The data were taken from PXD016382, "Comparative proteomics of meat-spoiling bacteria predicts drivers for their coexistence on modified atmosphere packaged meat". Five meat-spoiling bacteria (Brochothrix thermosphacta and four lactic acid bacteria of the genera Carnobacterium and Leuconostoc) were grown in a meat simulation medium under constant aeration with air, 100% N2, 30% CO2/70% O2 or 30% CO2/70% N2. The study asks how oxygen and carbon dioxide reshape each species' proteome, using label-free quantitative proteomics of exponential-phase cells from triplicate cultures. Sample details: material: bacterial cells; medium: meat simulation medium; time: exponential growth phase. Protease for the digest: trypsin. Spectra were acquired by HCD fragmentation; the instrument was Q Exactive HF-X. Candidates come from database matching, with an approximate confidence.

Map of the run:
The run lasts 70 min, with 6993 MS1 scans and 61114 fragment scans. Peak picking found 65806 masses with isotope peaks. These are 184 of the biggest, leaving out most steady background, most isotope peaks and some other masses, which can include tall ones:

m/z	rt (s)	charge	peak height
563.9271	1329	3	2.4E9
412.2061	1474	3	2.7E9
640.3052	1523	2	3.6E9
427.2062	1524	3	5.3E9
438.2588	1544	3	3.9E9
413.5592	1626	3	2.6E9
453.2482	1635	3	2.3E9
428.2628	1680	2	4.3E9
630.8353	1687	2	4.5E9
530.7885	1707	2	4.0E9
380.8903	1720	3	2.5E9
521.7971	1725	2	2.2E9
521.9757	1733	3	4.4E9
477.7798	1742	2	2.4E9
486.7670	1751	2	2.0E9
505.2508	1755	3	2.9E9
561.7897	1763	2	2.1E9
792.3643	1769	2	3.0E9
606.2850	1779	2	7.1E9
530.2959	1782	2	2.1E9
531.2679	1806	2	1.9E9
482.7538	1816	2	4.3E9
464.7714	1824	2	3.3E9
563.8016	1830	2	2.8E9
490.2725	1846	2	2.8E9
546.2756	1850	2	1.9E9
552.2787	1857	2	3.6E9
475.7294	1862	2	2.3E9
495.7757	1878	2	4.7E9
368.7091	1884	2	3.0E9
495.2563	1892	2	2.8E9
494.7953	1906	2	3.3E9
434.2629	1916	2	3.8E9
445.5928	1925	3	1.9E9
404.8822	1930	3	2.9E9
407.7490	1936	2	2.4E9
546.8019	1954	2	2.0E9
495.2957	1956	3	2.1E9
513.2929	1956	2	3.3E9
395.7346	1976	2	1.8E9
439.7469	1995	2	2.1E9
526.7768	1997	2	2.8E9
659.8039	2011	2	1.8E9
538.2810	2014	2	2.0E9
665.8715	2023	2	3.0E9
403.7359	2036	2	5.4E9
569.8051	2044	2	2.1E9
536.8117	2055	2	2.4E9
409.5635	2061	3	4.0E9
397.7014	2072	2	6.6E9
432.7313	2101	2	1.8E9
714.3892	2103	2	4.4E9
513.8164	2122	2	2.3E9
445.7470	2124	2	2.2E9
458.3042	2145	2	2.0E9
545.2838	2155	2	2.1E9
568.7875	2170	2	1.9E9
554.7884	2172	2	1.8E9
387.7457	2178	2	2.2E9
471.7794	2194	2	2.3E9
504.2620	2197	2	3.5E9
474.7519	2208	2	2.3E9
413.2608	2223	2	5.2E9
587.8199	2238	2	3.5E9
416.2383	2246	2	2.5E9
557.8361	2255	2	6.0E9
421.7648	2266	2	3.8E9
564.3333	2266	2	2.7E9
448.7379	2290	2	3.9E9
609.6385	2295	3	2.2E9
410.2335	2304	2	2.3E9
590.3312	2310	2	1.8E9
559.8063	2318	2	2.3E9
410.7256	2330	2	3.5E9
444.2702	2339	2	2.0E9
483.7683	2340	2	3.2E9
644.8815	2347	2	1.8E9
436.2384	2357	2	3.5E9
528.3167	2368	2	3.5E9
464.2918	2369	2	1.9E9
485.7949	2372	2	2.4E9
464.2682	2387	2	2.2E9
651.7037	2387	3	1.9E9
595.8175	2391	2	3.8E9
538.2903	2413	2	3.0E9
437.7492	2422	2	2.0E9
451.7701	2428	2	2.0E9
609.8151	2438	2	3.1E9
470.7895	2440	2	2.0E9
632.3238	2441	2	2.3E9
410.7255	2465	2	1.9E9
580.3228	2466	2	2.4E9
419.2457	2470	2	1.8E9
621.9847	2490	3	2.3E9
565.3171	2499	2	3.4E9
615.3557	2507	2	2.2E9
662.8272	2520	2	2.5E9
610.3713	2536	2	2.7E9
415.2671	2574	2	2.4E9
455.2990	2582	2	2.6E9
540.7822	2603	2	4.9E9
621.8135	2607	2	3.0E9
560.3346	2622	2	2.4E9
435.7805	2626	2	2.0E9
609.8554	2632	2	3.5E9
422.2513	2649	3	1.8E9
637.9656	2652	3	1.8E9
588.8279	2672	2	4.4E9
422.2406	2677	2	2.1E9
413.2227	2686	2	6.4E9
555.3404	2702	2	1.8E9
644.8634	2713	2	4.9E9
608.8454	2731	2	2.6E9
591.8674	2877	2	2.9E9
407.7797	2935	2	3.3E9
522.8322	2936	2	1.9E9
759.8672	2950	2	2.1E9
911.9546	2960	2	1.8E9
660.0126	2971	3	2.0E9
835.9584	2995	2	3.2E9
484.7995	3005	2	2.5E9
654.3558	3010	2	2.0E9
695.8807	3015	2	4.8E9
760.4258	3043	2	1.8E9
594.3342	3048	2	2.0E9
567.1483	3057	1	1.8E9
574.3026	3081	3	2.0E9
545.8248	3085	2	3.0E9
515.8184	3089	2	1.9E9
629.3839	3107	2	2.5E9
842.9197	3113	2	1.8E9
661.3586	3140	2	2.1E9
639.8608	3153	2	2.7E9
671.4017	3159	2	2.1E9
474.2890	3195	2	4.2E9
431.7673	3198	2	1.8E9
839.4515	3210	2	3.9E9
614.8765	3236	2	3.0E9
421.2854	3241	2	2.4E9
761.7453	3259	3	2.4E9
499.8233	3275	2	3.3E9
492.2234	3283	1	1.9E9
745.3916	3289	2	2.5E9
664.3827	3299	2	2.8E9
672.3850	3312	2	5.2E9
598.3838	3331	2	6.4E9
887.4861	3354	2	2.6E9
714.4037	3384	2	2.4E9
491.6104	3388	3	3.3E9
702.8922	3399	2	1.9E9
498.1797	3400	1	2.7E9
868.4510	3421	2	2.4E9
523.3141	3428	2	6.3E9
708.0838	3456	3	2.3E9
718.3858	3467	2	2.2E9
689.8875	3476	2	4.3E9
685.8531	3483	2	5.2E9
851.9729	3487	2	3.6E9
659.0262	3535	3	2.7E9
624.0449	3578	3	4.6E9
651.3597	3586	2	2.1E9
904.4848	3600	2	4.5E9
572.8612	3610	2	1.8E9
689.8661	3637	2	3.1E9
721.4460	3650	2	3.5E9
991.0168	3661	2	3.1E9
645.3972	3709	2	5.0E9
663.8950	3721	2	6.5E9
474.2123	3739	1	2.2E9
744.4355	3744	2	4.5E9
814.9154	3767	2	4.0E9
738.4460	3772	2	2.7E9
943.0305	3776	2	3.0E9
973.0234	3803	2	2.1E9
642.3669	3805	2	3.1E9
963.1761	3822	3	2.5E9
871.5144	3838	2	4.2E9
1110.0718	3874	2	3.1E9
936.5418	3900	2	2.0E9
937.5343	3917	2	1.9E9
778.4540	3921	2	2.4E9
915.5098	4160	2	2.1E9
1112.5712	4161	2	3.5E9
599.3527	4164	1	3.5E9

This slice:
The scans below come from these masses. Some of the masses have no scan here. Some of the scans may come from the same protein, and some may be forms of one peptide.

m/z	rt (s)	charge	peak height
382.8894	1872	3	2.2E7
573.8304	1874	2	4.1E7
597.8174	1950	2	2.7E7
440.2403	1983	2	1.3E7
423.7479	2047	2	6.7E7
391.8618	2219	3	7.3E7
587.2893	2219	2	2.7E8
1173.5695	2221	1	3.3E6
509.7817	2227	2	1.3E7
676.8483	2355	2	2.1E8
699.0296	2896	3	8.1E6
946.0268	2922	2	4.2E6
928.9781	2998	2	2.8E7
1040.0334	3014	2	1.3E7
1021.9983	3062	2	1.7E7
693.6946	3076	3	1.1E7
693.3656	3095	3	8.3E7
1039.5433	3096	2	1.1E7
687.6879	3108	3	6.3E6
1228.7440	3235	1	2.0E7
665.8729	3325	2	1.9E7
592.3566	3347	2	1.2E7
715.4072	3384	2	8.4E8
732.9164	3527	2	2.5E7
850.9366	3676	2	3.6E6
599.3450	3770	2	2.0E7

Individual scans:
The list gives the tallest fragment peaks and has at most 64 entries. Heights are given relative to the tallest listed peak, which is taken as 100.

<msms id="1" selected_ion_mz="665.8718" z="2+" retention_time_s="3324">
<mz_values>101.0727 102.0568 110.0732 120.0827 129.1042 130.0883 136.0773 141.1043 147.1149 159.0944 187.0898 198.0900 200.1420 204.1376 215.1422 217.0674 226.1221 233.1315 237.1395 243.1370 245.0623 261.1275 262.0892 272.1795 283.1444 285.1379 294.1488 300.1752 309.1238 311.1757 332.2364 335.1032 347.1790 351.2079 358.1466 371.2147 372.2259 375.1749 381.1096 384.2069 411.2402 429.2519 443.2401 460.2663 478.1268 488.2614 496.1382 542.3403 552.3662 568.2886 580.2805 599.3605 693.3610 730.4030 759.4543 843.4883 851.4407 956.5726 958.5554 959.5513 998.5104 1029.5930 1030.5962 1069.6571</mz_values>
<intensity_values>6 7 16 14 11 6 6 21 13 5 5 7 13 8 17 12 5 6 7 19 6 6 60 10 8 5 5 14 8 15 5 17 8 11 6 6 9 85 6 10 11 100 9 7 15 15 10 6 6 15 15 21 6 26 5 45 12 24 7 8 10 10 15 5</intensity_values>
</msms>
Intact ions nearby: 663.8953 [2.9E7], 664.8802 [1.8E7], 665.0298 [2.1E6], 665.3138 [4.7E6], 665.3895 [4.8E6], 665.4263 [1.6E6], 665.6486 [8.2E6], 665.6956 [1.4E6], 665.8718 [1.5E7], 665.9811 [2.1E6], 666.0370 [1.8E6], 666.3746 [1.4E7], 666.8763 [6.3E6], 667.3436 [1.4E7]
Peptide call: M[Oxidation]NLILMGLPGAGK
Chance of being right: 99%
Interpreted peaks: 429.2519 -> y(5), 375.1749 -> b(3), 262.0892 -> b(2), 843.4883 -> y(9), 730.4030 -> y(8), 956.5726 -> y(10), 599.3605 -> y(7), 488.2614 -> b(4), 311.1757 -> b(3)-CH4SO, 147.1149 -> y(1), 129.1042 -> y(1)-H2O, 283.1444 -> internal-PGAG, 347.1790 -> a(3), 204.1376 -> y(2), 198.0900 -> b(2)-CH4SO, 460.2663 -> a(4), 358.1466 -> b(3)-NH3, 542.3403 -> y(6), 245.0623 -> b(2)-NH3, 130.0883 -> y(1)-NH3, 226.1221 -> internal-PGA, 1069.6571 -> y(11)

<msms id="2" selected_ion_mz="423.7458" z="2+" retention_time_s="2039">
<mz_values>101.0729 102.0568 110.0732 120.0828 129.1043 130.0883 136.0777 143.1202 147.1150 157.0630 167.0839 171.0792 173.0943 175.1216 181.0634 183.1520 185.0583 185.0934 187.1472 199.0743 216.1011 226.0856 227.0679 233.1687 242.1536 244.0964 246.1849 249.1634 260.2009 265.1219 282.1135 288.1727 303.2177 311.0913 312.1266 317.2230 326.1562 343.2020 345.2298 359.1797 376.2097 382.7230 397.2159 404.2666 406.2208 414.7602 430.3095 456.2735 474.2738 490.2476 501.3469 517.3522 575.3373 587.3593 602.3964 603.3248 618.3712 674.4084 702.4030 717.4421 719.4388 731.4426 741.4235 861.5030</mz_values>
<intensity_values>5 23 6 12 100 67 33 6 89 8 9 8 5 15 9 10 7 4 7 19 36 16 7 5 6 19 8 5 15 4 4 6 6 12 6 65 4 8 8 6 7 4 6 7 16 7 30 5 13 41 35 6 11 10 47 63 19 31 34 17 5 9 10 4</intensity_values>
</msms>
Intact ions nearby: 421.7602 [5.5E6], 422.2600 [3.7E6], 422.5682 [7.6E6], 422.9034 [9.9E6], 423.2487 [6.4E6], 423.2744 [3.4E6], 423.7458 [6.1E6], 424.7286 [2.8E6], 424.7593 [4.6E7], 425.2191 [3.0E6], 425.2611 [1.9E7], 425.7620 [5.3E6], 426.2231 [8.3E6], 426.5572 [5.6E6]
Peptide call: NETALGLK at M+1
Chance of being right: 99%
Interpreted peaks: 129.1043 -> y(1)-H2O, 147.1150 -> y(1), 130.0883 -> y(1)-NH3, 317.2230 -> y(3), 602.3964 -> y(6), 216.1011 -> a(2), 501.3469 -> y(5), 430.3095 -> y(4), 102.0568 -> Imm-E, 244.0964 -> b(2), 226.0856 -> b(2)-H2O, 260.2009 -> y(2), 731.4426 -> y(7), 343.2020 -> internal-TALG, 227.0679 -> b(2)-NH3, 242.1536 -> internal-ALG

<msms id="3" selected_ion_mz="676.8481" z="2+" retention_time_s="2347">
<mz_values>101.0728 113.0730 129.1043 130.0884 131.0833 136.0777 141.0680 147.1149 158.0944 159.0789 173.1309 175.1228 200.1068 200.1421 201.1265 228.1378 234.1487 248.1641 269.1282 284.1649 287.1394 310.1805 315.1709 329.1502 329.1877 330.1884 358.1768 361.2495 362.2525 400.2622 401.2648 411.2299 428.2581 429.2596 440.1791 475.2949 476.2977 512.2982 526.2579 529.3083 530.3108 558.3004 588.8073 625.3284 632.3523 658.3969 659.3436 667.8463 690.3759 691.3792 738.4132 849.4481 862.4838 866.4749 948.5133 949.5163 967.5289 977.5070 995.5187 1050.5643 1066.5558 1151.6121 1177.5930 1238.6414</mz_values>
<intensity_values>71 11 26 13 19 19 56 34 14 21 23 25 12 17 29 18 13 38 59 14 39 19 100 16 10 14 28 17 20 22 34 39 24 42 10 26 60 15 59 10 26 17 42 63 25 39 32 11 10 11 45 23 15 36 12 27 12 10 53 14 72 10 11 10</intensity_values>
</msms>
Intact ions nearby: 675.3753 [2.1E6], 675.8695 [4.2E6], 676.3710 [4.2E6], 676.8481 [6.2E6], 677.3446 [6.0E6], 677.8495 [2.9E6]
Peptide call: GTQAEQIVDTYK
Chance of being right: 99%
Interpreted peaks: 1066.5558 -> y(9), 101.0728 -> Imm-Q, 625.3284 -> y(5), 269.1282 -> b(3)-H2O, 526.2579 -> y(4), 141.0680 -> b(2)-H2O, 995.5187 -> y(8), 738.4132 -> y(6), 588.8073 -> y(10)-H2O++, 411.2299 -> y(3), 287.1394 -> b(3), 866.4749 -> y(7), 147.1149 -> y(1), 358.1768 -> b(4), 129.1043 -> y(1)-H2O, 849.4481 -> y(7)-NH3, 159.0789 -> b(2), 310.1805 -> y(2), 131.0833 -> a(2), 136.0777 -> Imm-Y, 329.1502 -> internal-QAE, 130.0884 -> y(1)-NH3, 200.1068 -> internal-QA, 667.8463 -> parent-H2O++, 1177.5930 -> y(10)-NH3, 977.5070 -> y(8)-H2O

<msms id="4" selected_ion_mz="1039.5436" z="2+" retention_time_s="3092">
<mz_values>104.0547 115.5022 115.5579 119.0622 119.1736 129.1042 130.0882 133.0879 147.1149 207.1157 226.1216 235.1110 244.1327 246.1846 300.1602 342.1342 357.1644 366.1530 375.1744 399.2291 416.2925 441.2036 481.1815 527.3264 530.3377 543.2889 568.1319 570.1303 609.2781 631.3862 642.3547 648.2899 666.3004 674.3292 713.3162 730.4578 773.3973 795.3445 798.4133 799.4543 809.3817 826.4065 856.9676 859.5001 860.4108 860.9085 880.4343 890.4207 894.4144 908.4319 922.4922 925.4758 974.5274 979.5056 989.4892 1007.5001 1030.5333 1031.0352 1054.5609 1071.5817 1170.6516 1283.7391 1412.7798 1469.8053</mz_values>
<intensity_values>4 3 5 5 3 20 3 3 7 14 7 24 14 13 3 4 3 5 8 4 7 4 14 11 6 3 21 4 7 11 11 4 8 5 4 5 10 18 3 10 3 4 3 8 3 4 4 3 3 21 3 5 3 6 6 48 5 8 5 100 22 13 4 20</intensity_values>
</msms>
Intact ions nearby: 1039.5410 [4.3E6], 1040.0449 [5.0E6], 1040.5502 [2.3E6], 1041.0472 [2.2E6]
Peptide call: SFMDKGELVPDEVTNGIVK
Chance of being right: 99%
Interpreted peaks: 1071.5817 -> y(10), 1007.5001 -> b(9), 235.1110 -> b(2), 1170.6516 -> y(11), 908.4319 -> b(8), 1469.8053 -> y(14), 129.1042 -> y(1)-H2O, 795.3445 -> b(7), 244.1327 -> internal-DK, 481.1815 -> b(4), 207.1157 -> a(2), 246.1846 -> y(2), 1283.7391 -> y(12), 631.3862 -> y(6), 799.4543 -> y(15)++, 859.5001 -> y(8), 666.3004 -> b(6), 375.1744 -> internal-MDK, 1031.0352 -> parent-NH3++, 416.2925 -> y(4), 609.2781 -> b(5), 147.1149 -> y(1), 530.3377 -> y(5), 989.4892 -> b(9)-H2O, 979.5056 -> a(9), 1054.5609 -> y(10)-NH3, 366.1530 -> b(3), 730.4578 -> y(7), 1030.5333 -> parent-H2O++, 441.2036 -> internal-VPDE, 860.9085 -> b(16)++ 13C, 1412.7798 -> y(13), 648.2899 -> b(6)-H2O, 880.4343 -> a(8), 104.0547 -> Imm-M, 399.2291 -> internal-GELV, 342.1342 -> internal-PDE, 922.4922 -> y(17)++, 856.9676 -> y(16)++, 130.0882 -> y(1)-NH3, 300.1602 -> internal-GEL, 860.4108 -> b(16)++, 890.4207 -> b(8)-H2O, 974.5274 -> y(9)

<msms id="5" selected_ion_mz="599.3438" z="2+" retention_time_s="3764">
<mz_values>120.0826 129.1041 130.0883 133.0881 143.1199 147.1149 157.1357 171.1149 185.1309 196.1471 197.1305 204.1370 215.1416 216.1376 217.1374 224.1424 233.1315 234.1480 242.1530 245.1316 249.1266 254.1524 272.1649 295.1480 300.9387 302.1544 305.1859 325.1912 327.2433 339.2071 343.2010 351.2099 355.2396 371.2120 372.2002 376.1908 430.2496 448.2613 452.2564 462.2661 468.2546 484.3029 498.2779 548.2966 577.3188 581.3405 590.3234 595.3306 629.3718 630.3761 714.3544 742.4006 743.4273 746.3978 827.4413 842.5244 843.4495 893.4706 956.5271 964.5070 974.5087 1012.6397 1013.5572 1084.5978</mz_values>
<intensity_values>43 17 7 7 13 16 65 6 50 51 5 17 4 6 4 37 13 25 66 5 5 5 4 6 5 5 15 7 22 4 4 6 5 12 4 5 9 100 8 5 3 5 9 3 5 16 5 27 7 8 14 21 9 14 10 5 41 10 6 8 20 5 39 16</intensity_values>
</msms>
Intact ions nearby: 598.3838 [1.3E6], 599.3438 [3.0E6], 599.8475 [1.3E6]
Peptide call: LAGLTFFPFGK
Chance of being right: 99%
Interpreted peaks: 448.2613 -> y(4), 242.1530 -> b(3), 157.1357 -> a(2), 185.1309 -> b(2), 120.0826 -> Imm-F, 843.4495 -> y(7), 1013.5572 -> y(9), 224.1424 -> b(3)-H2O, 595.3306 -> y(5), 327.2433 -> a(4), 742.4006 -> y(6), 129.1041 -> y(1)-H2O, 204.1370 -> y(2), 147.1149 -> y(1), 1084.5978 -> y(10), 143.1199 -> internal-GL-CO, 430.2496 -> y(4)-H2O, 498.2779 -> y(9)-H2O++, 130.0883 -> y(1)-NH3, 351.2099 -> y(3), 295.1480 -> internal-FF, 171.1149 -> internal-GL, 355.2396 -> b(4), 302.1544 -> internal-PFG, 254.1524 -> internal-GLT-H2O, 245.1316 -> internal-FP, 197.1305 -> internal-LT-H2O, 249.1266 -> internal-TF, 217.1374 -> internal-FP-CO, 343.2010 -> internal-AGLT, 215.1416 -> internal-LT, 272.1649 -> internal-GLT

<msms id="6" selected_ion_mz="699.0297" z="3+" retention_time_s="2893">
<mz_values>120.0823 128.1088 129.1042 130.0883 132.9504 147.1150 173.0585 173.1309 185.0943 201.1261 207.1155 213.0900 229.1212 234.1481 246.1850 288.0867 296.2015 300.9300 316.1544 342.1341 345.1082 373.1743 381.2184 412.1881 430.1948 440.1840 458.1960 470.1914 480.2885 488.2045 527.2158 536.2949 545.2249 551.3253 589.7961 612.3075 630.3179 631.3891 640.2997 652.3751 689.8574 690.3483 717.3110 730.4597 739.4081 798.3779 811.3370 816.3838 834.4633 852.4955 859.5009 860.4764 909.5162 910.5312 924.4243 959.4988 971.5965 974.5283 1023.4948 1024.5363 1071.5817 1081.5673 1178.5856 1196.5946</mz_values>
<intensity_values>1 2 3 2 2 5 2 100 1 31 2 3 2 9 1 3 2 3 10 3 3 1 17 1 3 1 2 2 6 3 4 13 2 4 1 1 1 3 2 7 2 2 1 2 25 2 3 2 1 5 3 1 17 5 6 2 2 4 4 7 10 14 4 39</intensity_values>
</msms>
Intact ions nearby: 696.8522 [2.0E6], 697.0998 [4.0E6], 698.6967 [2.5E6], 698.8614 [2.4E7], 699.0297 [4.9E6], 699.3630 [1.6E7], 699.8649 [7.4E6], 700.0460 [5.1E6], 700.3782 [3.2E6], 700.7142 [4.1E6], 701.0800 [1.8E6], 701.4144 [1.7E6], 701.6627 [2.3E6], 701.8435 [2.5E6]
Peptide call: SFM[Oxidation]DKGELVPDEVTNGIVK at M+1
Chance of being right: 90%
Interpreted peaks: 536.2949 -> y(10)++, 1071.5817 -> y(10), 924.4243 -> b(8), 147.1150 -> y(1), 1023.4948 -> b(9), 974.5283 -> y(9), 129.1042 -> y(1)-H2O, 631.3891 -> y(6), 859.5009 -> y(8), 811.3370 -> b(7), 730.4597 -> y(7), 959.4988 -> b(9)-CH4SO, 207.1155 -> a(2), 130.0883 -> y(1)-NH3, 120.0823 -> Imm-F, 246.1850 -> y(2)

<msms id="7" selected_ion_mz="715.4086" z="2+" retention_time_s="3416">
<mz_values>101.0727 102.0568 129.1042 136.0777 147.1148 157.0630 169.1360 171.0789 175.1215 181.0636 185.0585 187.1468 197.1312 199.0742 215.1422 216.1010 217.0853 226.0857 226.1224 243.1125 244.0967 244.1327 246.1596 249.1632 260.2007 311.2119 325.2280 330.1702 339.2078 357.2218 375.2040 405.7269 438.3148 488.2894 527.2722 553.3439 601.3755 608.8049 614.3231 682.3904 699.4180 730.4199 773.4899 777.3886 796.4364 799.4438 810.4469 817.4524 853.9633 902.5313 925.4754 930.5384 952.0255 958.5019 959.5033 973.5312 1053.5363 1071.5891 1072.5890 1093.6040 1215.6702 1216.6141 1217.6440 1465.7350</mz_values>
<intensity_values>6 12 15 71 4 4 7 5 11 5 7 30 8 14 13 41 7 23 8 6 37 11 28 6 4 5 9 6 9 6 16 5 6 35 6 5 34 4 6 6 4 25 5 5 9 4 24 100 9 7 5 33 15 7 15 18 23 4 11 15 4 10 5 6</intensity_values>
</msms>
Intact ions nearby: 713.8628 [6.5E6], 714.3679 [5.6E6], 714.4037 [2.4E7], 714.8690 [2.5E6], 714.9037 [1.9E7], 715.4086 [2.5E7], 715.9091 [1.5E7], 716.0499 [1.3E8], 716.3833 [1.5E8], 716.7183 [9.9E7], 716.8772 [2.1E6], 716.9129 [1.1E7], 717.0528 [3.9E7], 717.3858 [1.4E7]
Peptide call: TLNQAEALESILK
Chance of being right: 90%
Interpreted peaks: 187.1468 -> a(2), 129.1042 -> y(1)-H2O, 215.1422 -> b(2), 102.0568 -> Imm-E, 197.1312 -> b(2)-H2O, 902.5313 -> y(8), 101.0727 -> Imm-Q, 773.4899 -> y(7), 147.1148 -> y(1), 1215.6702 -> y(11), 260.2007 -> y(2)
Probable second peptide in the scan: NEPVKIDEQYLSEIIEAR (3+), giving 175.1215 -> y(1), 244.0967 -> b(2), 246.1596 -> y(2), 375.2040 -> y(3), 488.2894 -> y(4), 601.3755 -> y(5), 730.4199 -> y(6), 796.4364 -> b(7), 817.4524 -> y(7), 925.4754 -> b(8), 930.5384 -> y(8), 1053.5363 -> b(9), 1093.6040 -> y(9), 1465.7350 -> y(12)

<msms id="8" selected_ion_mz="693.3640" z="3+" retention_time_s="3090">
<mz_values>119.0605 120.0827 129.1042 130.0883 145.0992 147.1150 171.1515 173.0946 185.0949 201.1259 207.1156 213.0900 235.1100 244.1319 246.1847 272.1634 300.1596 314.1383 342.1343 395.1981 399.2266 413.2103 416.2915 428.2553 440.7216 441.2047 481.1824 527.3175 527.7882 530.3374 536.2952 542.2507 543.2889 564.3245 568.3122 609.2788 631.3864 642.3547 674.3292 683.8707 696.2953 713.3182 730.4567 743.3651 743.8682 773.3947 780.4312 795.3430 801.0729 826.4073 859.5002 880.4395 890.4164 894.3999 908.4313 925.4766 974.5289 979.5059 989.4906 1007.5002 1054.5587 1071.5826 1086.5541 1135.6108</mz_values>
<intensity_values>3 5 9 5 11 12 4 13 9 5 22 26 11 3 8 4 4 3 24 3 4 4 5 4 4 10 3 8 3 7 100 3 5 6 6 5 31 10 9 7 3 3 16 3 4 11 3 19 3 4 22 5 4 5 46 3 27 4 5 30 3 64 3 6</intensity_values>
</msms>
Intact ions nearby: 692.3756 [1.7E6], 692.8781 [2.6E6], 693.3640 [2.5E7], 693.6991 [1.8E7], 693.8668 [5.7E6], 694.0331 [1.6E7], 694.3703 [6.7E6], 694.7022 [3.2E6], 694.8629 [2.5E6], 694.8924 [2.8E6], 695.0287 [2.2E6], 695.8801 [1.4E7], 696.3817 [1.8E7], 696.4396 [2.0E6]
The same neutral mass as scan 4, at another charge and at about the same time. The peaks in common include that scan's y(2), y(4), y(5), y(6), y(7), y(8), y(9) and y(10).
Peptide call: SFMDKGELVPDEVTNGIVK
Chance of being right: 99%
Interpreted peaks: 536.2952 -> y(10)++, 1071.5826 -> y(10), 908.4313 -> b(8), 631.3864 -> y(6), 1007.5002 -> b(9), 974.5289 -> y(9), 213.0900 -> internal-PD, 342.1343 -> internal-PDE, 207.1156 -> a(2), 859.5002 -> y(8), 795.3430 -> b(7), 730.4567 -> y(7), 147.1150 -> y(1), 235.1100 -> b(2), 441.2047 -> internal-VPDE, 129.1042 -> y(1)-H2O, 185.0949 -> internal-PD-CO, 246.1847 -> y(2), 530.3374 -> y(5), 120.0827 -> Imm-F, 201.1259 -> internal-VT, 416.2915 -> y(4), 880.4395 -> a(8), 609.2788 -> b(5), 989.4906 -> b(9)-H2O, 130.0883 -> y(1)-NH3, 300.1596 -> internal-GEL, 890.4164 -> b(8)-H2O, 979.5059 -> a(9), 399.2266 -> internal-GELV, 428.2553 -> internal-KGEL, 481.1824 -> b(4), 244.1319 -> internal-DK, 1054.5587 -> y(10)-NH3, 1086.5541 -> b(10)-H2O, 542.2507 -> internal-PDEVT

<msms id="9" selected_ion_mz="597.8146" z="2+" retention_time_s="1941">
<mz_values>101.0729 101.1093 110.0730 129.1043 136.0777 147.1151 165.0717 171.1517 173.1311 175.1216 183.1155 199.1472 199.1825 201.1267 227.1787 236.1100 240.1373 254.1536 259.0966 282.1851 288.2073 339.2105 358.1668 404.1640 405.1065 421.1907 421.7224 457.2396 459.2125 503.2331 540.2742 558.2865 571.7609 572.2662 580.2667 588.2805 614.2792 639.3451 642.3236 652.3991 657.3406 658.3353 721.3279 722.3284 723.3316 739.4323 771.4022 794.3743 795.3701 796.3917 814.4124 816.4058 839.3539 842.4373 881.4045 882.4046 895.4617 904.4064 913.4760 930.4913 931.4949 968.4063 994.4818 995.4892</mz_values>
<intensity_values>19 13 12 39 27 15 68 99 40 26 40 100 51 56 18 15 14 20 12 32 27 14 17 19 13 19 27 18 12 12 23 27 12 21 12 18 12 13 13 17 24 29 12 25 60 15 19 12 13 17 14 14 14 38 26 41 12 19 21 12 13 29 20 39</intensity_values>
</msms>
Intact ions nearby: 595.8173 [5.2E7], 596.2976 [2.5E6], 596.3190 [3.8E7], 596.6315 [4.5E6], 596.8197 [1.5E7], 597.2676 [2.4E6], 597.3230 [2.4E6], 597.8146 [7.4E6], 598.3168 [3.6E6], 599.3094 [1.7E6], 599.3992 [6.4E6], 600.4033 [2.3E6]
Peptide call: not identified

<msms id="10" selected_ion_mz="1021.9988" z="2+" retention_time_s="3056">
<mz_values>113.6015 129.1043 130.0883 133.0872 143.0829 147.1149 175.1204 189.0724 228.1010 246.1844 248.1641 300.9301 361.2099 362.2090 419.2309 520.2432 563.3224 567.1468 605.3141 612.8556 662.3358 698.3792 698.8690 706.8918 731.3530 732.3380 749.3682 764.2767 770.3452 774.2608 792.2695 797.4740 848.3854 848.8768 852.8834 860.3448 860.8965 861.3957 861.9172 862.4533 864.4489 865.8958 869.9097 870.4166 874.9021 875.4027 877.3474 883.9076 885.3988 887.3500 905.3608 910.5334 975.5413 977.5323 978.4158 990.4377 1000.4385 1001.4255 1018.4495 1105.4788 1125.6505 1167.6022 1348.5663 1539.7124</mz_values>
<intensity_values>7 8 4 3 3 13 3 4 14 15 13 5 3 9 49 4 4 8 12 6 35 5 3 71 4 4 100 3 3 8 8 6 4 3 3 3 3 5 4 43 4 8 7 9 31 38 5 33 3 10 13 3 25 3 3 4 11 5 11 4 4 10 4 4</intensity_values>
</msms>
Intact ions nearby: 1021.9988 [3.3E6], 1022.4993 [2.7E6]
Peptide call: no peptide assigned

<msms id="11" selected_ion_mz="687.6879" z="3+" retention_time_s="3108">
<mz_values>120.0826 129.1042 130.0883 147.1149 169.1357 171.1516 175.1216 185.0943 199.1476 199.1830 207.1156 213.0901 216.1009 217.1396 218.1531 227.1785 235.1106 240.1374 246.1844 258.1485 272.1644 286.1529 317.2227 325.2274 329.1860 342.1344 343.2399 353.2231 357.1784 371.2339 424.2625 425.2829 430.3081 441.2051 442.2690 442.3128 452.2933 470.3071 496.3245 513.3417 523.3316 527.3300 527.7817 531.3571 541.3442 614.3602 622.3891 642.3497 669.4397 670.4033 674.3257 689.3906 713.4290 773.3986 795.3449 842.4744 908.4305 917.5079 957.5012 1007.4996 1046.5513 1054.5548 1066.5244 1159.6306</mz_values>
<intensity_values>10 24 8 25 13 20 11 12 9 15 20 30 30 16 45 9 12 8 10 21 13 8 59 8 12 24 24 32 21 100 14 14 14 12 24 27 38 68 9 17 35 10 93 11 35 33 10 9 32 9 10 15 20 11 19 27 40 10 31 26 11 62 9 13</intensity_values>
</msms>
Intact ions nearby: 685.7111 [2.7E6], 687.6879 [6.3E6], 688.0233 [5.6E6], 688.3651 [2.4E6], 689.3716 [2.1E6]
Against scan 8, this peptide measures about 17.03 Da lighter. Shared peaks include scan 8's b(2), b(7), b(8), b(9), y(1) and y(2). Shifted by that mass: that scan's y(6) to 614.3602, y(7) to 713.4290, y(8) to 842.4744, y(9) to 957.5012, y(10) to 1054.5548.
Peptide call: SFMDKGELVPDEVTN[Ammonia-loss]GIVK
Chance of being right: 70%
Not ruled out: something unlisted - 30%
Interpreted peaks: 527.7817 -> y(10)++, 1054.5548 -> y(10), 908.4305 -> b(8), 614.3602 -> y(6), 957.5012 -> y(9), 842.4744 -> y(8), 1007.4996 -> b(9), 147.1149 -> y(1), 129.1042 -> y(1)-H2O, 342.1344 -> internal-PDE, 207.1156 -> a(2), 713.4290 -> y(7), 795.3449 -> b(7), 441.2051 -> internal-VPDE, 235.1106 -> b(2), 120.0826 -> Imm-F, 246.1844 -> y(2), 130.0883 -> y(1)-NH3

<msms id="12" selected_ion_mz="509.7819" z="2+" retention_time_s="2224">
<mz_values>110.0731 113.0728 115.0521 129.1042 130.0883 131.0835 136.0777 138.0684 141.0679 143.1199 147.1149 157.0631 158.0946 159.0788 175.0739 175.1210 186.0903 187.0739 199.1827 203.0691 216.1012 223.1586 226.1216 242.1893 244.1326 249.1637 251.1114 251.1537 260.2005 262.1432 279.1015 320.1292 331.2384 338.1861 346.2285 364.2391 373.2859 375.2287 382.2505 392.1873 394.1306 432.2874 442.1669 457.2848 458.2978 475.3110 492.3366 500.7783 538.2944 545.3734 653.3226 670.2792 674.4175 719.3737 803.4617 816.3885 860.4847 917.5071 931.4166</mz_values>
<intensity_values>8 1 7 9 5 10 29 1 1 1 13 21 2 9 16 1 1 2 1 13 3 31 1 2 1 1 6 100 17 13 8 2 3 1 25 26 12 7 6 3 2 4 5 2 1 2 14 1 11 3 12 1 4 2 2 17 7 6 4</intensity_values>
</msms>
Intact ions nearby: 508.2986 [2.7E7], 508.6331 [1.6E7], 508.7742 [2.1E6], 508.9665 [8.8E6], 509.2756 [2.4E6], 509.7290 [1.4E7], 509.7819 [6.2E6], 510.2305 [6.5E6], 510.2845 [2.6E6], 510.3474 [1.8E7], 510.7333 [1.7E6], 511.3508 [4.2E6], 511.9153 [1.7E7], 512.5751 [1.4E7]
Peptide call: TGGEELTALK
Chance of being right: 99%
Interpreted peaks: 260.2005 -> y(2), 147.1149 -> y(1), 131.0835 -> a(2), 159.0788 -> b(2), 129.1042 -> y(1)-H2O, 860.4847 -> y(8), 917.5071 -> y(9), 130.0883 -> y(1)-NH3, 674.4175 -> y(6), 432.2874 -> y(4), 216.1012 -> b(3), 545.3734 -> y(5), 331.2384 -> y(3), 242.1893 -> y(2)-H2O, 803.4617 -> y(7), 500.7783 -> parent-H2O++, 141.0679 -> b(2)-H2O
Probable second peptide in the scan: SDYDYLDK (2+), giving 203.0691 -> b(2), 262.1432 -> y(2), 375.2287 -> y(3), 538.2944 -> y(4), 653.3226 -> y(5), 816.3885 -> y(6), 931.4166 -> y(7)

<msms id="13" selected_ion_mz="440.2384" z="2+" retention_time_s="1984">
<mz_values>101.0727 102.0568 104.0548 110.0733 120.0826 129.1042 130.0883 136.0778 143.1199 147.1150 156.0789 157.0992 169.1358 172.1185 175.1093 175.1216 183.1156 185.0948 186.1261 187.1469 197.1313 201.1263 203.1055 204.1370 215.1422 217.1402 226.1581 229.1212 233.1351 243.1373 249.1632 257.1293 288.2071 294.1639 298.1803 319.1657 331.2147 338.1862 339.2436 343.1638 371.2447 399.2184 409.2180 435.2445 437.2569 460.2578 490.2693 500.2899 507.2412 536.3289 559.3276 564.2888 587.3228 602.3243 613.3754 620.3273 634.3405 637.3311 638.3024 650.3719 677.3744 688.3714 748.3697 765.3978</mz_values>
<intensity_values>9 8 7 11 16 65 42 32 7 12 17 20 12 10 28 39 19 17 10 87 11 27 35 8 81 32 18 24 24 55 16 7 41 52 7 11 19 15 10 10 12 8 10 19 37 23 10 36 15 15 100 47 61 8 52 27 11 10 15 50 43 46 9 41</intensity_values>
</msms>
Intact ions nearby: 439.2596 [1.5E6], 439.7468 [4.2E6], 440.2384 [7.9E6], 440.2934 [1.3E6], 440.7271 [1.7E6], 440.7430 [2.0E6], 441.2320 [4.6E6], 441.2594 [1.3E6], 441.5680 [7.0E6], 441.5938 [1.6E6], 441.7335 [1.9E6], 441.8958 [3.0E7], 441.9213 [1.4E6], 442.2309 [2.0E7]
Peptide call: TTIEIM[Oxidation]R
Chance of being right: 65%
Not ruled out: TTLEIM[Oxidation]R - 25%
I/L variants: identical fragment masses.
Interpreted peaks (first sequence): 613.3754 -> y(5)-CH4SO, 564.2888 -> y(4), 677.3744 -> y(5), 175.1216 -> y(1), 500.2899 -> y(4)-CH4SO, 203.1055 -> b(2), 175.1093 -> a(2), 435.2445 -> y(3), 185.0948 -> b(2)-H2O, 371.2447 -> y(3)-CH4SO, 102.0568 -> Imm-E, 104.0548 -> Imm-M, 298.1803 -> b(3)-H2O

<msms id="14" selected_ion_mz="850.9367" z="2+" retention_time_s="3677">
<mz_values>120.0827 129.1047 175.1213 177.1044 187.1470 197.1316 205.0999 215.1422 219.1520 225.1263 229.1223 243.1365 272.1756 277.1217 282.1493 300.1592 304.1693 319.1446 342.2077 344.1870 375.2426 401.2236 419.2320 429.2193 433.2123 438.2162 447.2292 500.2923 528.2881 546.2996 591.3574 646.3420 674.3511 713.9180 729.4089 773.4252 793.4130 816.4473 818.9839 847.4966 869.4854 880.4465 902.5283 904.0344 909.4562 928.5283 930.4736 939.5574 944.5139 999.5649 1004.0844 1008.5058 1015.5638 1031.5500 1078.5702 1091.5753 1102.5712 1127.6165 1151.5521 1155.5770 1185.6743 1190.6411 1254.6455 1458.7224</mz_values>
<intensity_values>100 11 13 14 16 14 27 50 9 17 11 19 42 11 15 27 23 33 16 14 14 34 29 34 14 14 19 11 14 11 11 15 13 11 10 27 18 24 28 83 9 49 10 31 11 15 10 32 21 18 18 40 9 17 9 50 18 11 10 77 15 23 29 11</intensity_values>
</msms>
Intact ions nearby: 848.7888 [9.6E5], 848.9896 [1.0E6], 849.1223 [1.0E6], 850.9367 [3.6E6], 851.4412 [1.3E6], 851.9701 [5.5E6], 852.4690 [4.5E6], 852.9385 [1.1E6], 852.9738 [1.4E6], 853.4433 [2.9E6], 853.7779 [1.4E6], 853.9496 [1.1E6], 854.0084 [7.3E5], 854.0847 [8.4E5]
Peptide call: EIGFVFQSFNLM[Oxidation]PR
Chance of being right: 99%
Interpreted peaks: 120.0827 -> Imm-F, 1155.5770 -> y(9), 1091.5753 -> y(9)-CH4SO, 215.1422 -> a(2), 880.4465 -> y(7), 272.1756 -> y(2), 1008.5058 -> y(8), 429.2193 -> b(4)-H2O, 1254.6455 -> y(10), 419.2320 -> a(4), 300.1592 -> b(3), 205.0999 -> internal-GF, 816.4473 -> y(7)-CH4SO, 304.1693 -> internal-GFV, 1190.6411 -> y(10)-CH4SO, 447.2292 -> b(4), 243.1365 -> b(2), 793.4130 -> y(6), 225.1263 -> b(2)-H2O, 282.1493 -> b(3)-H2O, 646.3420 -> y(5), 528.2881 -> b(5)-H2O, 177.1044 -> internal-GF-CO, 175.1213 -> y(1), 546.2996 -> b(5), 729.4089 -> y(6)-CH4SO

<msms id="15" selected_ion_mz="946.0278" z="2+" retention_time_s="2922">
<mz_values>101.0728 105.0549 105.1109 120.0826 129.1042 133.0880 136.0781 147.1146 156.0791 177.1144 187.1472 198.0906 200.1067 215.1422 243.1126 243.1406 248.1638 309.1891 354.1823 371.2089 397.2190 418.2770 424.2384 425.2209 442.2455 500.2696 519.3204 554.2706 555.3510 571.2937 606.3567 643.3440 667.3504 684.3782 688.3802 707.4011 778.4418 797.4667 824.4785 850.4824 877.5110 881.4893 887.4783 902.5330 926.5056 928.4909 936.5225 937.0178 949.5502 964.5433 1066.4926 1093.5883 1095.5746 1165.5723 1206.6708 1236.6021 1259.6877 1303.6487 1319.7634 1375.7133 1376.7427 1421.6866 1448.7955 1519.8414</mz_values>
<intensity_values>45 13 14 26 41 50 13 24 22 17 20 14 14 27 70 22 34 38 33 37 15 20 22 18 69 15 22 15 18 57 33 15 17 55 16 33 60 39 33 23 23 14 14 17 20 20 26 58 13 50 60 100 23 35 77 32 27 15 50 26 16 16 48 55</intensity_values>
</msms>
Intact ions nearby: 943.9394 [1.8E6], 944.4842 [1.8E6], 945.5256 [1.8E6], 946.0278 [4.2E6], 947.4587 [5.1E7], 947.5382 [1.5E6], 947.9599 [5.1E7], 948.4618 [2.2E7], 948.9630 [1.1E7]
Peptide call: no confident match

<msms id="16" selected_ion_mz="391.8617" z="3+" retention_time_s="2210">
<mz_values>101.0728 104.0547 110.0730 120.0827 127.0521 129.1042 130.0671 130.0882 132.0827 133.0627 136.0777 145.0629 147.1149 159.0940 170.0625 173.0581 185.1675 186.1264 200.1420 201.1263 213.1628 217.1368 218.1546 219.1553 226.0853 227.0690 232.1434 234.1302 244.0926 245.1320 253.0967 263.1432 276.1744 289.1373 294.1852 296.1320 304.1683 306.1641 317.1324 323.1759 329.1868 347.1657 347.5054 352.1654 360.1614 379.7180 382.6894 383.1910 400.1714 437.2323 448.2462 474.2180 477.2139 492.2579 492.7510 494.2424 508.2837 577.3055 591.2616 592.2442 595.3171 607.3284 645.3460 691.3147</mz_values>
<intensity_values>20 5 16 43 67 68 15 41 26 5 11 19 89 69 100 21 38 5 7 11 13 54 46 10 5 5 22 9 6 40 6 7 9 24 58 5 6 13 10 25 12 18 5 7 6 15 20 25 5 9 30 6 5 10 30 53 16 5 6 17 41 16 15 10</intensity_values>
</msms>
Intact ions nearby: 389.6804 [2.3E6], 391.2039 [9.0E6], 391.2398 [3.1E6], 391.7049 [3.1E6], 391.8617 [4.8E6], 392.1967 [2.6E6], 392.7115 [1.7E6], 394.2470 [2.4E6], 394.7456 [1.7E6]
Peptide call: GDQDIHDVFK
Chance of being right: 99%
Interpreted peaks: 147.1149 -> y(1), 129.1042 -> y(1)-H2O, 294.1852 -> y(2), 494.2424 -> internal-QDIH, 120.0827 -> Imm-F, 130.0882 -> y(1)-NH3, 492.7510 -> y(8)-NH3++, 323.1759 -> y(5)++, 173.0581 -> b(2), 101.0728 -> Imm-Q, 145.0629 -> a(2), 110.0730 -> Imm-H, 508.2837 -> y(4), 379.7180 -> y(6)++, 645.3460 -> y(5), 492.2579 -> y(8)-H2O++, 437.2323 -> y(7)++, 276.1744 -> y(2)-H2O, 352.1654 -> internal-HDV

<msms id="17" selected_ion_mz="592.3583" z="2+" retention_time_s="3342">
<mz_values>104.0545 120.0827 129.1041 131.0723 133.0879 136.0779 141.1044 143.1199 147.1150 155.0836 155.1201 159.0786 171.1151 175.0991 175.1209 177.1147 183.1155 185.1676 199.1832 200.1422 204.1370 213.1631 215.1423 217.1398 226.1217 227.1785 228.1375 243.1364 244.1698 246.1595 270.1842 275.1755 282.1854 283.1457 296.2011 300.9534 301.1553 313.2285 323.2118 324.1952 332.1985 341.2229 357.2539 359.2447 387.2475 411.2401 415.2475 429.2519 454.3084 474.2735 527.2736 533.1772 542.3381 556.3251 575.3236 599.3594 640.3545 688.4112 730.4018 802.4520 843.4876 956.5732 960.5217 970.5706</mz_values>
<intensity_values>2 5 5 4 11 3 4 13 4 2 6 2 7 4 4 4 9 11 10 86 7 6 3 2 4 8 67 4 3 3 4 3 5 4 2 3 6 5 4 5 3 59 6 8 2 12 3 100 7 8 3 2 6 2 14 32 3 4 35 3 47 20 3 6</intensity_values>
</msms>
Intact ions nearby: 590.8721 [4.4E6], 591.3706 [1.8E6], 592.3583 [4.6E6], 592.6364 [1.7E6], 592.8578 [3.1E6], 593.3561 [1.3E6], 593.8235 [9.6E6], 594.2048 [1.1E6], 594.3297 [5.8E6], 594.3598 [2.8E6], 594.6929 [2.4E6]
Against scan 1, this peptide measures about 147.03 Da lighter. Recurring here: that scan's y(1), y(2), y(5), y(6), y(7), y(8), y(9) and y(10).
Peptide call: NLILMGLPGAGK
Chance of being right: 99%
Interpreted peaks: 429.2519 -> y(5), 200.1422 -> a(2), 228.1375 -> b(2), 341.2229 -> b(3), 843.4876 -> y(9), 730.4018 -> y(8), 599.3594 -> y(7), 956.5732 -> y(10), 143.1199 -> internal-GL-CO, 199.1832 -> internal-LI-CO, 227.1785 -> internal-LI, 454.3084 -> b(4), 171.1151 -> internal-GL, 204.1370 -> y(2), 542.3381 -> y(6), 324.1952 -> b(3)-NH3, 313.2285 -> a(3), 129.1041 -> y(1)-H2O, 283.1457 -> internal-PGAG, 226.1217 -> internal-PGA, 323.2118 -> b(3)-H2O, 147.1150 -> y(1), 275.1755 -> y(3), 332.1985 -> y(4), 155.0836 -> internal-PG, 104.0545 -> Imm-M

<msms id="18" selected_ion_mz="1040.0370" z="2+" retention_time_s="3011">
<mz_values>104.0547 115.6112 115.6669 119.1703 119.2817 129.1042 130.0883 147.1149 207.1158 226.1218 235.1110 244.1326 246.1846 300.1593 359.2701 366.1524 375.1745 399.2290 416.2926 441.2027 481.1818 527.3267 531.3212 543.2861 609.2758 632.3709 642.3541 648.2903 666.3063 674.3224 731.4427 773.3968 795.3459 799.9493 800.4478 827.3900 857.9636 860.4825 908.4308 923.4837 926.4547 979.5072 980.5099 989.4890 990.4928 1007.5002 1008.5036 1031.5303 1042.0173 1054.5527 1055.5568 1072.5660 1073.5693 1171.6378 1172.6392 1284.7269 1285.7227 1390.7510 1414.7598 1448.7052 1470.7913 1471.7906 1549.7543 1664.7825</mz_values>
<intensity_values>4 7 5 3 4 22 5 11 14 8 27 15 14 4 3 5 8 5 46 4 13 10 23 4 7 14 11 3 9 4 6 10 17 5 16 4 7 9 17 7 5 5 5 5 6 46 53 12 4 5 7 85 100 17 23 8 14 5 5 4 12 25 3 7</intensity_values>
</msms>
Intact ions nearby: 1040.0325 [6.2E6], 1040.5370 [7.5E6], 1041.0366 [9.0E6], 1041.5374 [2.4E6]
Compared with scan 4, the neutral mass is about 0.99 Da heavier. The peaks in common include scan 4's b(4), b(5), b(7), b(8), b(9), y(1), y(2) and y(4). Shifted by that mass: scan 4's y(5) to 531.3212, y(6) to 632.3709, y(7) to 731.4427, y(8) to 860.4825, y(10) to 1072.5660.
Peptide call: SFMDKGELVPDEVTN[Deamidated]GIVK
Chance of being right: 99%
Interpreted peaks: 1073.5693 -> y(10) 13C, 1072.5660 -> y(10), 1008.5036 -> b(9) 13C, 1007.5002 -> b(9), 416.2926 -> y(4), 235.1110 -> b(2), 1172.6392 -> y(11) 13C, 531.3212 -> y(5), 129.1042 -> y(1)-H2O, 908.4308 -> b(8), 795.3459 -> b(7), 1171.6378 -> y(11), 244.1326 -> internal-DK, 246.1846 -> y(2), 207.1158 -> a(2), 632.3709 -> y(6), 481.1818 -> b(4), 1470.7913 -> y(14), 147.1149 -> y(1), 860.4825 -> y(8), 666.3063 -> b(12)-NH3++, 375.1745 -> internal-MDK, 1284.7269 -> y(12), 609.2758 -> b(5), 731.4427 -> y(7), 990.4928 -> b(9)-H2O 13C, 989.4890 -> b(9)-H2O, 399.2290 -> internal-GELV, 980.5099 -> a(9) 13C, 799.9493 -> y(15)++, 1054.5527 -> y(10)-H2O, 130.0883 -> y(1)-NH3, 979.5072 -> a(9), 366.1524 -> b(3), 104.0547 -> Imm-M, 441.2027 -> internal-VPDE, 300.1593 -> internal-GEL, 359.2701 -> y(3), 648.2903 -> b(6)-H2O

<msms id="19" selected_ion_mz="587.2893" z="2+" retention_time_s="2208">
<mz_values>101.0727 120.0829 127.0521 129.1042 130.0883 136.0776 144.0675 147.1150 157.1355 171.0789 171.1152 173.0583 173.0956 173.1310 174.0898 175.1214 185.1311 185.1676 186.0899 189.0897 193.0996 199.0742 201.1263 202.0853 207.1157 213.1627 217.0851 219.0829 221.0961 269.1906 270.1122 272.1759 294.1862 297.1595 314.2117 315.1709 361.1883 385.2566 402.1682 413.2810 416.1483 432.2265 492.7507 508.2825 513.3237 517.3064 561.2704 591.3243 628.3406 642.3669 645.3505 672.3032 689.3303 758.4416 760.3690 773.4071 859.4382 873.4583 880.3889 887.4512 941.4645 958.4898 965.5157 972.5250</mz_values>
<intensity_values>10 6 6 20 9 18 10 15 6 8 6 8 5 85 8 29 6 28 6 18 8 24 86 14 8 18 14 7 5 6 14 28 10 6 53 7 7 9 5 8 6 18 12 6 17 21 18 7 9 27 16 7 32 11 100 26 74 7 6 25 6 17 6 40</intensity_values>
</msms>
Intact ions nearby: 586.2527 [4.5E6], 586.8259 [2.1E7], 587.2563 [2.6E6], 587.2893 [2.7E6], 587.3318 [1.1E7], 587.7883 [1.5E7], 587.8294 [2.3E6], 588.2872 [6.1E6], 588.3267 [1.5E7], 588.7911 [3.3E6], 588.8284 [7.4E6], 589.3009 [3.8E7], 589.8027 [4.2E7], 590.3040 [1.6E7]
Same neutral mass as scan 16, at another charge and at about the same time. Recurring here: scan 16's b(2), y(1), y(2), y(4) and y(5).
Peptide call: GDQDIHDVFK
Chance of being right: 90%
Interpreted peaks: 129.1042 -> y(1)-H2O, 645.3505 -> y(5), 147.1150 -> y(1), 492.7507 -> y(8)-NH3++, 758.4416 -> y(6), 101.0727 -> Imm-Q, 294.1862 -> y(2), 130.0883 -> y(1)-NH3, 173.0583 -> b(2), 873.4583 -> y(7), 416.1483 -> b(4), 508.2825 -> y(4), 120.0829 -> Imm-F, 880.3889 -> b(8)
Probable second peptide in the scan: SIIVAQEAADR (2+), giving 175.1214 -> y(1), 201.1263 -> b(2), 314.2117 -> b(3), 361.1883 -> y(3), 413.2810 -> b(4), 432.2265 -> y(4), 561.2704 -> y(5), 689.3303 -> y(6), 760.3690 -> y(7), 859.4382 -> y(8), 972.5250 -> y(9)

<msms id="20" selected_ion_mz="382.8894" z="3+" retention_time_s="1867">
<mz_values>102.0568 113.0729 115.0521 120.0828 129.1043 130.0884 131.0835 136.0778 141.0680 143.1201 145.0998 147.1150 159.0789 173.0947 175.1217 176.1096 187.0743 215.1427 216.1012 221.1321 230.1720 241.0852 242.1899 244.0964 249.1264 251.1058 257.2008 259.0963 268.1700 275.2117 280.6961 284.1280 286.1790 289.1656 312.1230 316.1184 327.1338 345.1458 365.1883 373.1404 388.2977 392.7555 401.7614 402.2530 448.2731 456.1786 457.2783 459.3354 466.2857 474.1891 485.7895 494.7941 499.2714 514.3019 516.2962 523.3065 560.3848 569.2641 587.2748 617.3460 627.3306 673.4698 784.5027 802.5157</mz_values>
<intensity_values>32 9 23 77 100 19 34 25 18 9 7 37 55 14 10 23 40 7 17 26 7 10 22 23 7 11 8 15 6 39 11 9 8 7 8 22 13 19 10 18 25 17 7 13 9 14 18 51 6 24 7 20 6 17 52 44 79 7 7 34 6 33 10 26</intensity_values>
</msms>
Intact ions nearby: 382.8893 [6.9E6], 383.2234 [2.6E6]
Relative to scan 12, this peptide measures about 128.10 Da heavier. The peaks in common include scan 12's b(2), b(3) and y(1). Moved by the same mass: scan 12's y(2) to 388.2977 (y(3) here), y(3) to 459.3354 (y(4) here), y(4) to 560.3848 (y(5) here), y(5) to 673.4698 (y(6) here), y(6) to 802.5157 (y(7) here).
Peptide call: TGGEELTALKK
Chance of being right: 99%
Interpreted peaks: 129.1043 -> y(1)-H2O, 560.3848 -> y(5), 159.0789 -> b(2), 459.3354 -> y(4), 523.3065 -> y(10)++, 187.0743 -> internal-GE, 275.2117 -> y(2), 147.1150 -> y(1), 131.0835 -> a(2), 673.4698 -> y(6), 102.0568 -> Imm-E, 802.5157 -> y(7), 388.2977 -> y(3), 474.1891 -> b(5), 244.0964 -> internal-GGE, 115.0521 -> internal-GG, 316.1184 -> internal-GEE, 242.1899 -> internal-LK, 494.7941 -> y(9)++, 130.0884 -> y(1)-NH3, 345.1458 -> b(4), 373.1404 -> internal-GGEE, 457.2783 -> y(8)-H2O++, 141.0680 -> b(2)-H2O, 514.3019 -> y(10)-H2O++, 392.7555 -> y(7)-H2O++, 216.1012 -> b(3), 259.0963 -> internal-EE, 173.0947 -> internal-TA, 456.1786 -> b(5)-H2O, 327.1338 -> b(4)-H2O, 280.6961 -> y(5)++, 784.5027 -> y(7)-H2O, 241.0852 -> internal-EE-H2O, 257.2008 -> y(2)-H2O, 286.1790 -> internal-LTA, 569.2641 -> b(6)-H2O, 587.2748 -> b(6), 215.1427 -> internal-LT, 145.0998 -> internal-TA-CO, 230.1720 -> y(4)++, 401.7614 -> y(7)++, 485.7895 -> y(9)-H2O++, 466.2857 -> y(8)++, 268.1700 -> internal-LTA-H2O

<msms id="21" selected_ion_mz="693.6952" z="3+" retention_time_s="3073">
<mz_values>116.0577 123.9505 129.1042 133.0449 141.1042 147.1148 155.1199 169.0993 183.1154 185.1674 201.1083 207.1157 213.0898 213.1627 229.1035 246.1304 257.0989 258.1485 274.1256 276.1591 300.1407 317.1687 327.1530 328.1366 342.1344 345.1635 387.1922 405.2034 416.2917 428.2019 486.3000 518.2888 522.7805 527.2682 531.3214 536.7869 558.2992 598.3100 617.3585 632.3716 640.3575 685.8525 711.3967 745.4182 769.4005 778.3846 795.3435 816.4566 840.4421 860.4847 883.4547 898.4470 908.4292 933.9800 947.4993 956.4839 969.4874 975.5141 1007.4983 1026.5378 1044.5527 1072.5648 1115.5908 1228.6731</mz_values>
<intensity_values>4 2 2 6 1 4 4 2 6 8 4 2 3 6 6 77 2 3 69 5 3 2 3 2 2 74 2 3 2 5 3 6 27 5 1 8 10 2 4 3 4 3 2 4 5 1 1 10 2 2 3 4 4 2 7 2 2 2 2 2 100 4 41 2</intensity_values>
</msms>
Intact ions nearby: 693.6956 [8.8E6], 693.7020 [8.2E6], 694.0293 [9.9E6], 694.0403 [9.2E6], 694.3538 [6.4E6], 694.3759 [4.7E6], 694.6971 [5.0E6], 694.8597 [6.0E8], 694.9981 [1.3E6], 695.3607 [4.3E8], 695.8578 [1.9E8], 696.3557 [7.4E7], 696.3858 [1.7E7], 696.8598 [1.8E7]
Same neutral mass as scan 18, at another charge. Recurring here: scan 18's b(8), b(9), y(1), y(4), y(5), y(6), y(8) and y(10).
Peptide call: SFMDKGELVPDEVTN[Deamidated]GIVK
Chance of being right: 90%
Interpreted peaks: 536.7869 -> y(10)++, 1072.5648 -> y(10), 908.4292 -> b(8), 147.1148 -> y(1), 632.3716 -> y(6), 1007.4983 -> b(9), 129.1042 -> y(1)-H2O, 416.2917 -> y(4), 975.5141 -> y(9), 207.1157 -> a(2), 860.4847 -> y(8), 531.3214 -> y(5), 795.3435 -> b(7)

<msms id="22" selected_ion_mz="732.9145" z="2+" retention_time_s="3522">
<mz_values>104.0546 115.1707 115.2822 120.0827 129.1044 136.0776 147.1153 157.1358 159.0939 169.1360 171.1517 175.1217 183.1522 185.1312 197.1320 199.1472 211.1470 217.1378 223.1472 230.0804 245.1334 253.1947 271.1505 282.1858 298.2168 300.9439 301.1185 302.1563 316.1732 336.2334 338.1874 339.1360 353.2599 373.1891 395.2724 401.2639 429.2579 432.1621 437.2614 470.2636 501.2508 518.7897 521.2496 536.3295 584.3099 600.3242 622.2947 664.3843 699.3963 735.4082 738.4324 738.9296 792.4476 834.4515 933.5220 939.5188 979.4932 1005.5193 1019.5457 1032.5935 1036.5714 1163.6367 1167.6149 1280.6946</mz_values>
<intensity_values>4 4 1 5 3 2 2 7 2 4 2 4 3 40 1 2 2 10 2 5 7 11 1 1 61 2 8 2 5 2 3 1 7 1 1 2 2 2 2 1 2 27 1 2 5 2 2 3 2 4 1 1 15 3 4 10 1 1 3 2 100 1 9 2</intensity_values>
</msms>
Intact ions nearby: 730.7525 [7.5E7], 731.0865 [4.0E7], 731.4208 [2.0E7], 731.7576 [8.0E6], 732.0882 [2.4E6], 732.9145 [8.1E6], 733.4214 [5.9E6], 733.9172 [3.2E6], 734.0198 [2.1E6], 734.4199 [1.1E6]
Peptide call: LALMPFGAQVVYR
Chance of being right: 99%
Interpreted peaks: 1036.5714 -> y(9), 298.2168 -> b(3), 185.1312 -> b(2), 518.7897 -> y(9)++, 792.4476 -> y(7), 217.1378 -> internal-LM-CO, 939.5188 -> y(8), 1167.6149 -> y(10), 157.1358 -> a(2), 245.1334 -> internal-LM, 316.1732 -> internal-ALM, 584.3099 -> y(10)++, 120.0827 -> Imm-F, 104.0546 -> Imm-M, 175.1217 -> y(1), 664.3843 -> y(5), 338.1874 -> y(2), 1019.5457 -> y(9)-NH3, 1280.6946 -> y(11), 437.2614 -> y(3), 429.2579 -> b(4), 171.1517 -> internal-VV-CO, 401.2639 -> a(4), 600.3242 -> internal-PFGAQV, 536.3295 -> y(4), 136.0776 -> Imm-Y, 302.1563 -> internal-PFG, 501.2508 -> internal-PFGAQ, 199.1472 -> internal-VV, 373.1891 -> internal-PFGA, 470.2636 -> y(8)++

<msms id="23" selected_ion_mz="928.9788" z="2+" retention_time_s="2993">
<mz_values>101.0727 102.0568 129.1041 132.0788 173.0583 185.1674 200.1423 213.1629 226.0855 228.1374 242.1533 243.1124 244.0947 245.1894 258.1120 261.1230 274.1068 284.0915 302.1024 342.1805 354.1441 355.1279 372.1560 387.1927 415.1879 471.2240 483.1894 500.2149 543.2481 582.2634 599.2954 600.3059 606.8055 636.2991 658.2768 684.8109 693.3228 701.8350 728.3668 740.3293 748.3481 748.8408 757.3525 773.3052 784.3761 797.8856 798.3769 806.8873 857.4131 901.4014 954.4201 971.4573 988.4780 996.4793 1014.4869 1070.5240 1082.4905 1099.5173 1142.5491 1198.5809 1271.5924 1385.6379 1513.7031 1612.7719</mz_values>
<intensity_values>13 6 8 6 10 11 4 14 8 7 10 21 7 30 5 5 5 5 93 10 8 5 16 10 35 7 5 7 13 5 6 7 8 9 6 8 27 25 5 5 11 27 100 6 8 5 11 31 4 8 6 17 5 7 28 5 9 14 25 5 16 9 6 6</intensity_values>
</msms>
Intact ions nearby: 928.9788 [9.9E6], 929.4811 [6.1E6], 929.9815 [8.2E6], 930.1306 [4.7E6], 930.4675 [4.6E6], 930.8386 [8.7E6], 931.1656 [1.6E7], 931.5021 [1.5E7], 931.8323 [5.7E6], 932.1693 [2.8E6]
Peptide call: DGEIQDDKIQENQVIL
Chance of being right: 99%
Interpreted peaks: 757.3525 -> b(13)++, 302.1024 -> b(3), 415.1879 -> b(4), 806.8873 -> b(14)++, 245.1894 -> y(2), 1014.4869 -> b(9), 693.3228 -> b(12)++, 748.8408 -> b(13)-NH3++, 1142.5491 -> b(10), 243.1124 -> internal-NQ, 372.1560 -> internal-QEN, 1271.5924 -> b(11), 213.1629 -> internal-VI, 543.2481 -> b(5), 101.0727 -> Imm-Q, 798.3769 -> b(14)-NH3++, 185.1674 -> internal-VI-CO, 748.3481 -> b(13)-H2O++, 342.1805 -> internal-NQV, 173.0583 -> b(2), 387.1927 -> a(4), 242.1533 -> internal-IQ, 636.2991 -> b(11)++, 1385.6379 -> b(12), 901.4014 -> b(8), 354.1441 -> internal-QEN-H2O, 684.8109 -> b(12)-NH3++, 500.2149 -> internal-QENQ, 228.1374 -> internal-QV, 996.4793 -> b(9)-H2O, 244.0947 -> internal-QD, 471.2240 -> internal-ENQV, 102.0568 -> Imm-E, 658.2768 -> b(6), 1513.7031 -> b(13), 773.3052 -> b(7), 1612.7719 -> b(14), 258.1120 -> internal-QE, 797.8856 -> b(14)-H2O++, 274.1068 -> a(3), 284.0915 -> b(3)-H2O, 200.1423 -> internal-QV-CO

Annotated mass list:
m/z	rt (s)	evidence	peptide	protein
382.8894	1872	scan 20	TGGEELTALKK	ABC transporter ATP-binding protein (A0A4R9CIH6)
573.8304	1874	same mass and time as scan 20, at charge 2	TGGEELTALKK	ABC transporter ATP-binding protein (A0A4R9CIH6)
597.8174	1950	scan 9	unlabelled	-
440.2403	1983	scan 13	TTIEIM[Oxidation]R (I or L uncertain)	ABC transporter ATP-binding protein (A0A4R9CIH6)
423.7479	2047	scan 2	NETALGLK at M+1	adk
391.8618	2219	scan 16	GDQDIHDVFK	adk
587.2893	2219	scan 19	GDQDIHDVFK	adk
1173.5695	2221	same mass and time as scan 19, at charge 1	GDQDIHDVFK	adk
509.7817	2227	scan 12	TGGEELTALK	ABC transporter ATP-binding protein (A0A4R9CIH6)
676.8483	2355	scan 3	GTQAEQIVDTYK	adk
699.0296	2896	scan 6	SFM[Oxidation]DKGELVPDEVTNGIVK at M+1	adk
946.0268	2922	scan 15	unlabelled	-
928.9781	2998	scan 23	DGEIQDDKIQENQVIL	ABC transporter ATP-binding protein (A0A4R9CIH6)
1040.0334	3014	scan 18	SFMDKGELVPDEVTN[Deamidated]GIVK	adk
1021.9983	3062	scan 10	unlabelled	-
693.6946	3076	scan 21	SFMDKGELVPDEVTN[Deamidated]GIVK	adk
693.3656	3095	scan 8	SFMDKGELVPDEVTNGIVK	adk
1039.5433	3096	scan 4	SFMDKGELVPDEVTNGIVK	adk
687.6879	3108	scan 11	SFMDKGELVPDEVTN[Ammonia-loss]GIVK (uncertain)	adk, if the peptide is right
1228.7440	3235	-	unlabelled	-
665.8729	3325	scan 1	M[Oxidation]NLILMGLPGAGK	adk
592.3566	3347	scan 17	NLILMGLPGAGK	adk
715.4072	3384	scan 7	TLNQAEALESILK	adk
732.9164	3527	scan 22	LALMPFGAQVVYR	YccF family protein (A0A2R7ZUI3)
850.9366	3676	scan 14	EIGFVFQSFNLM[Oxidation]PR	ABC transporter ATP-binding protein (A0A4R9CIH6)
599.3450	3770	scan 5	LAGLTFFPFGK	YccF family protein (A0A2R7ZUI3)

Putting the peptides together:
- Scans 1, 2, 3, 4, 6, 7, 8, 16, 17, 18, 19 and 21: 7 peptides of Adenylate kinase (adk, A0A2R7ZTX9). These scans cover residues 1-25, 41-48, 51-69, 89-101 and 198-207 of its 215 residues. Scan 11 may belong here too.
- Scans 5 and 22: 2 peptides of YccF family protein (CKN69_04465, A0A2R7ZUI3). These scans cover residues 44-54 and 109-121 of its 122 residues.
- Scans 12, 13, 14, 20 and 23: 5 peptides of ABC transporter ATP-binding protein (CKN69_05955, A0A4R9CIH6). These scans cover residues 13-23, 84-97, 176-182 and 215-230 of its 230 residues.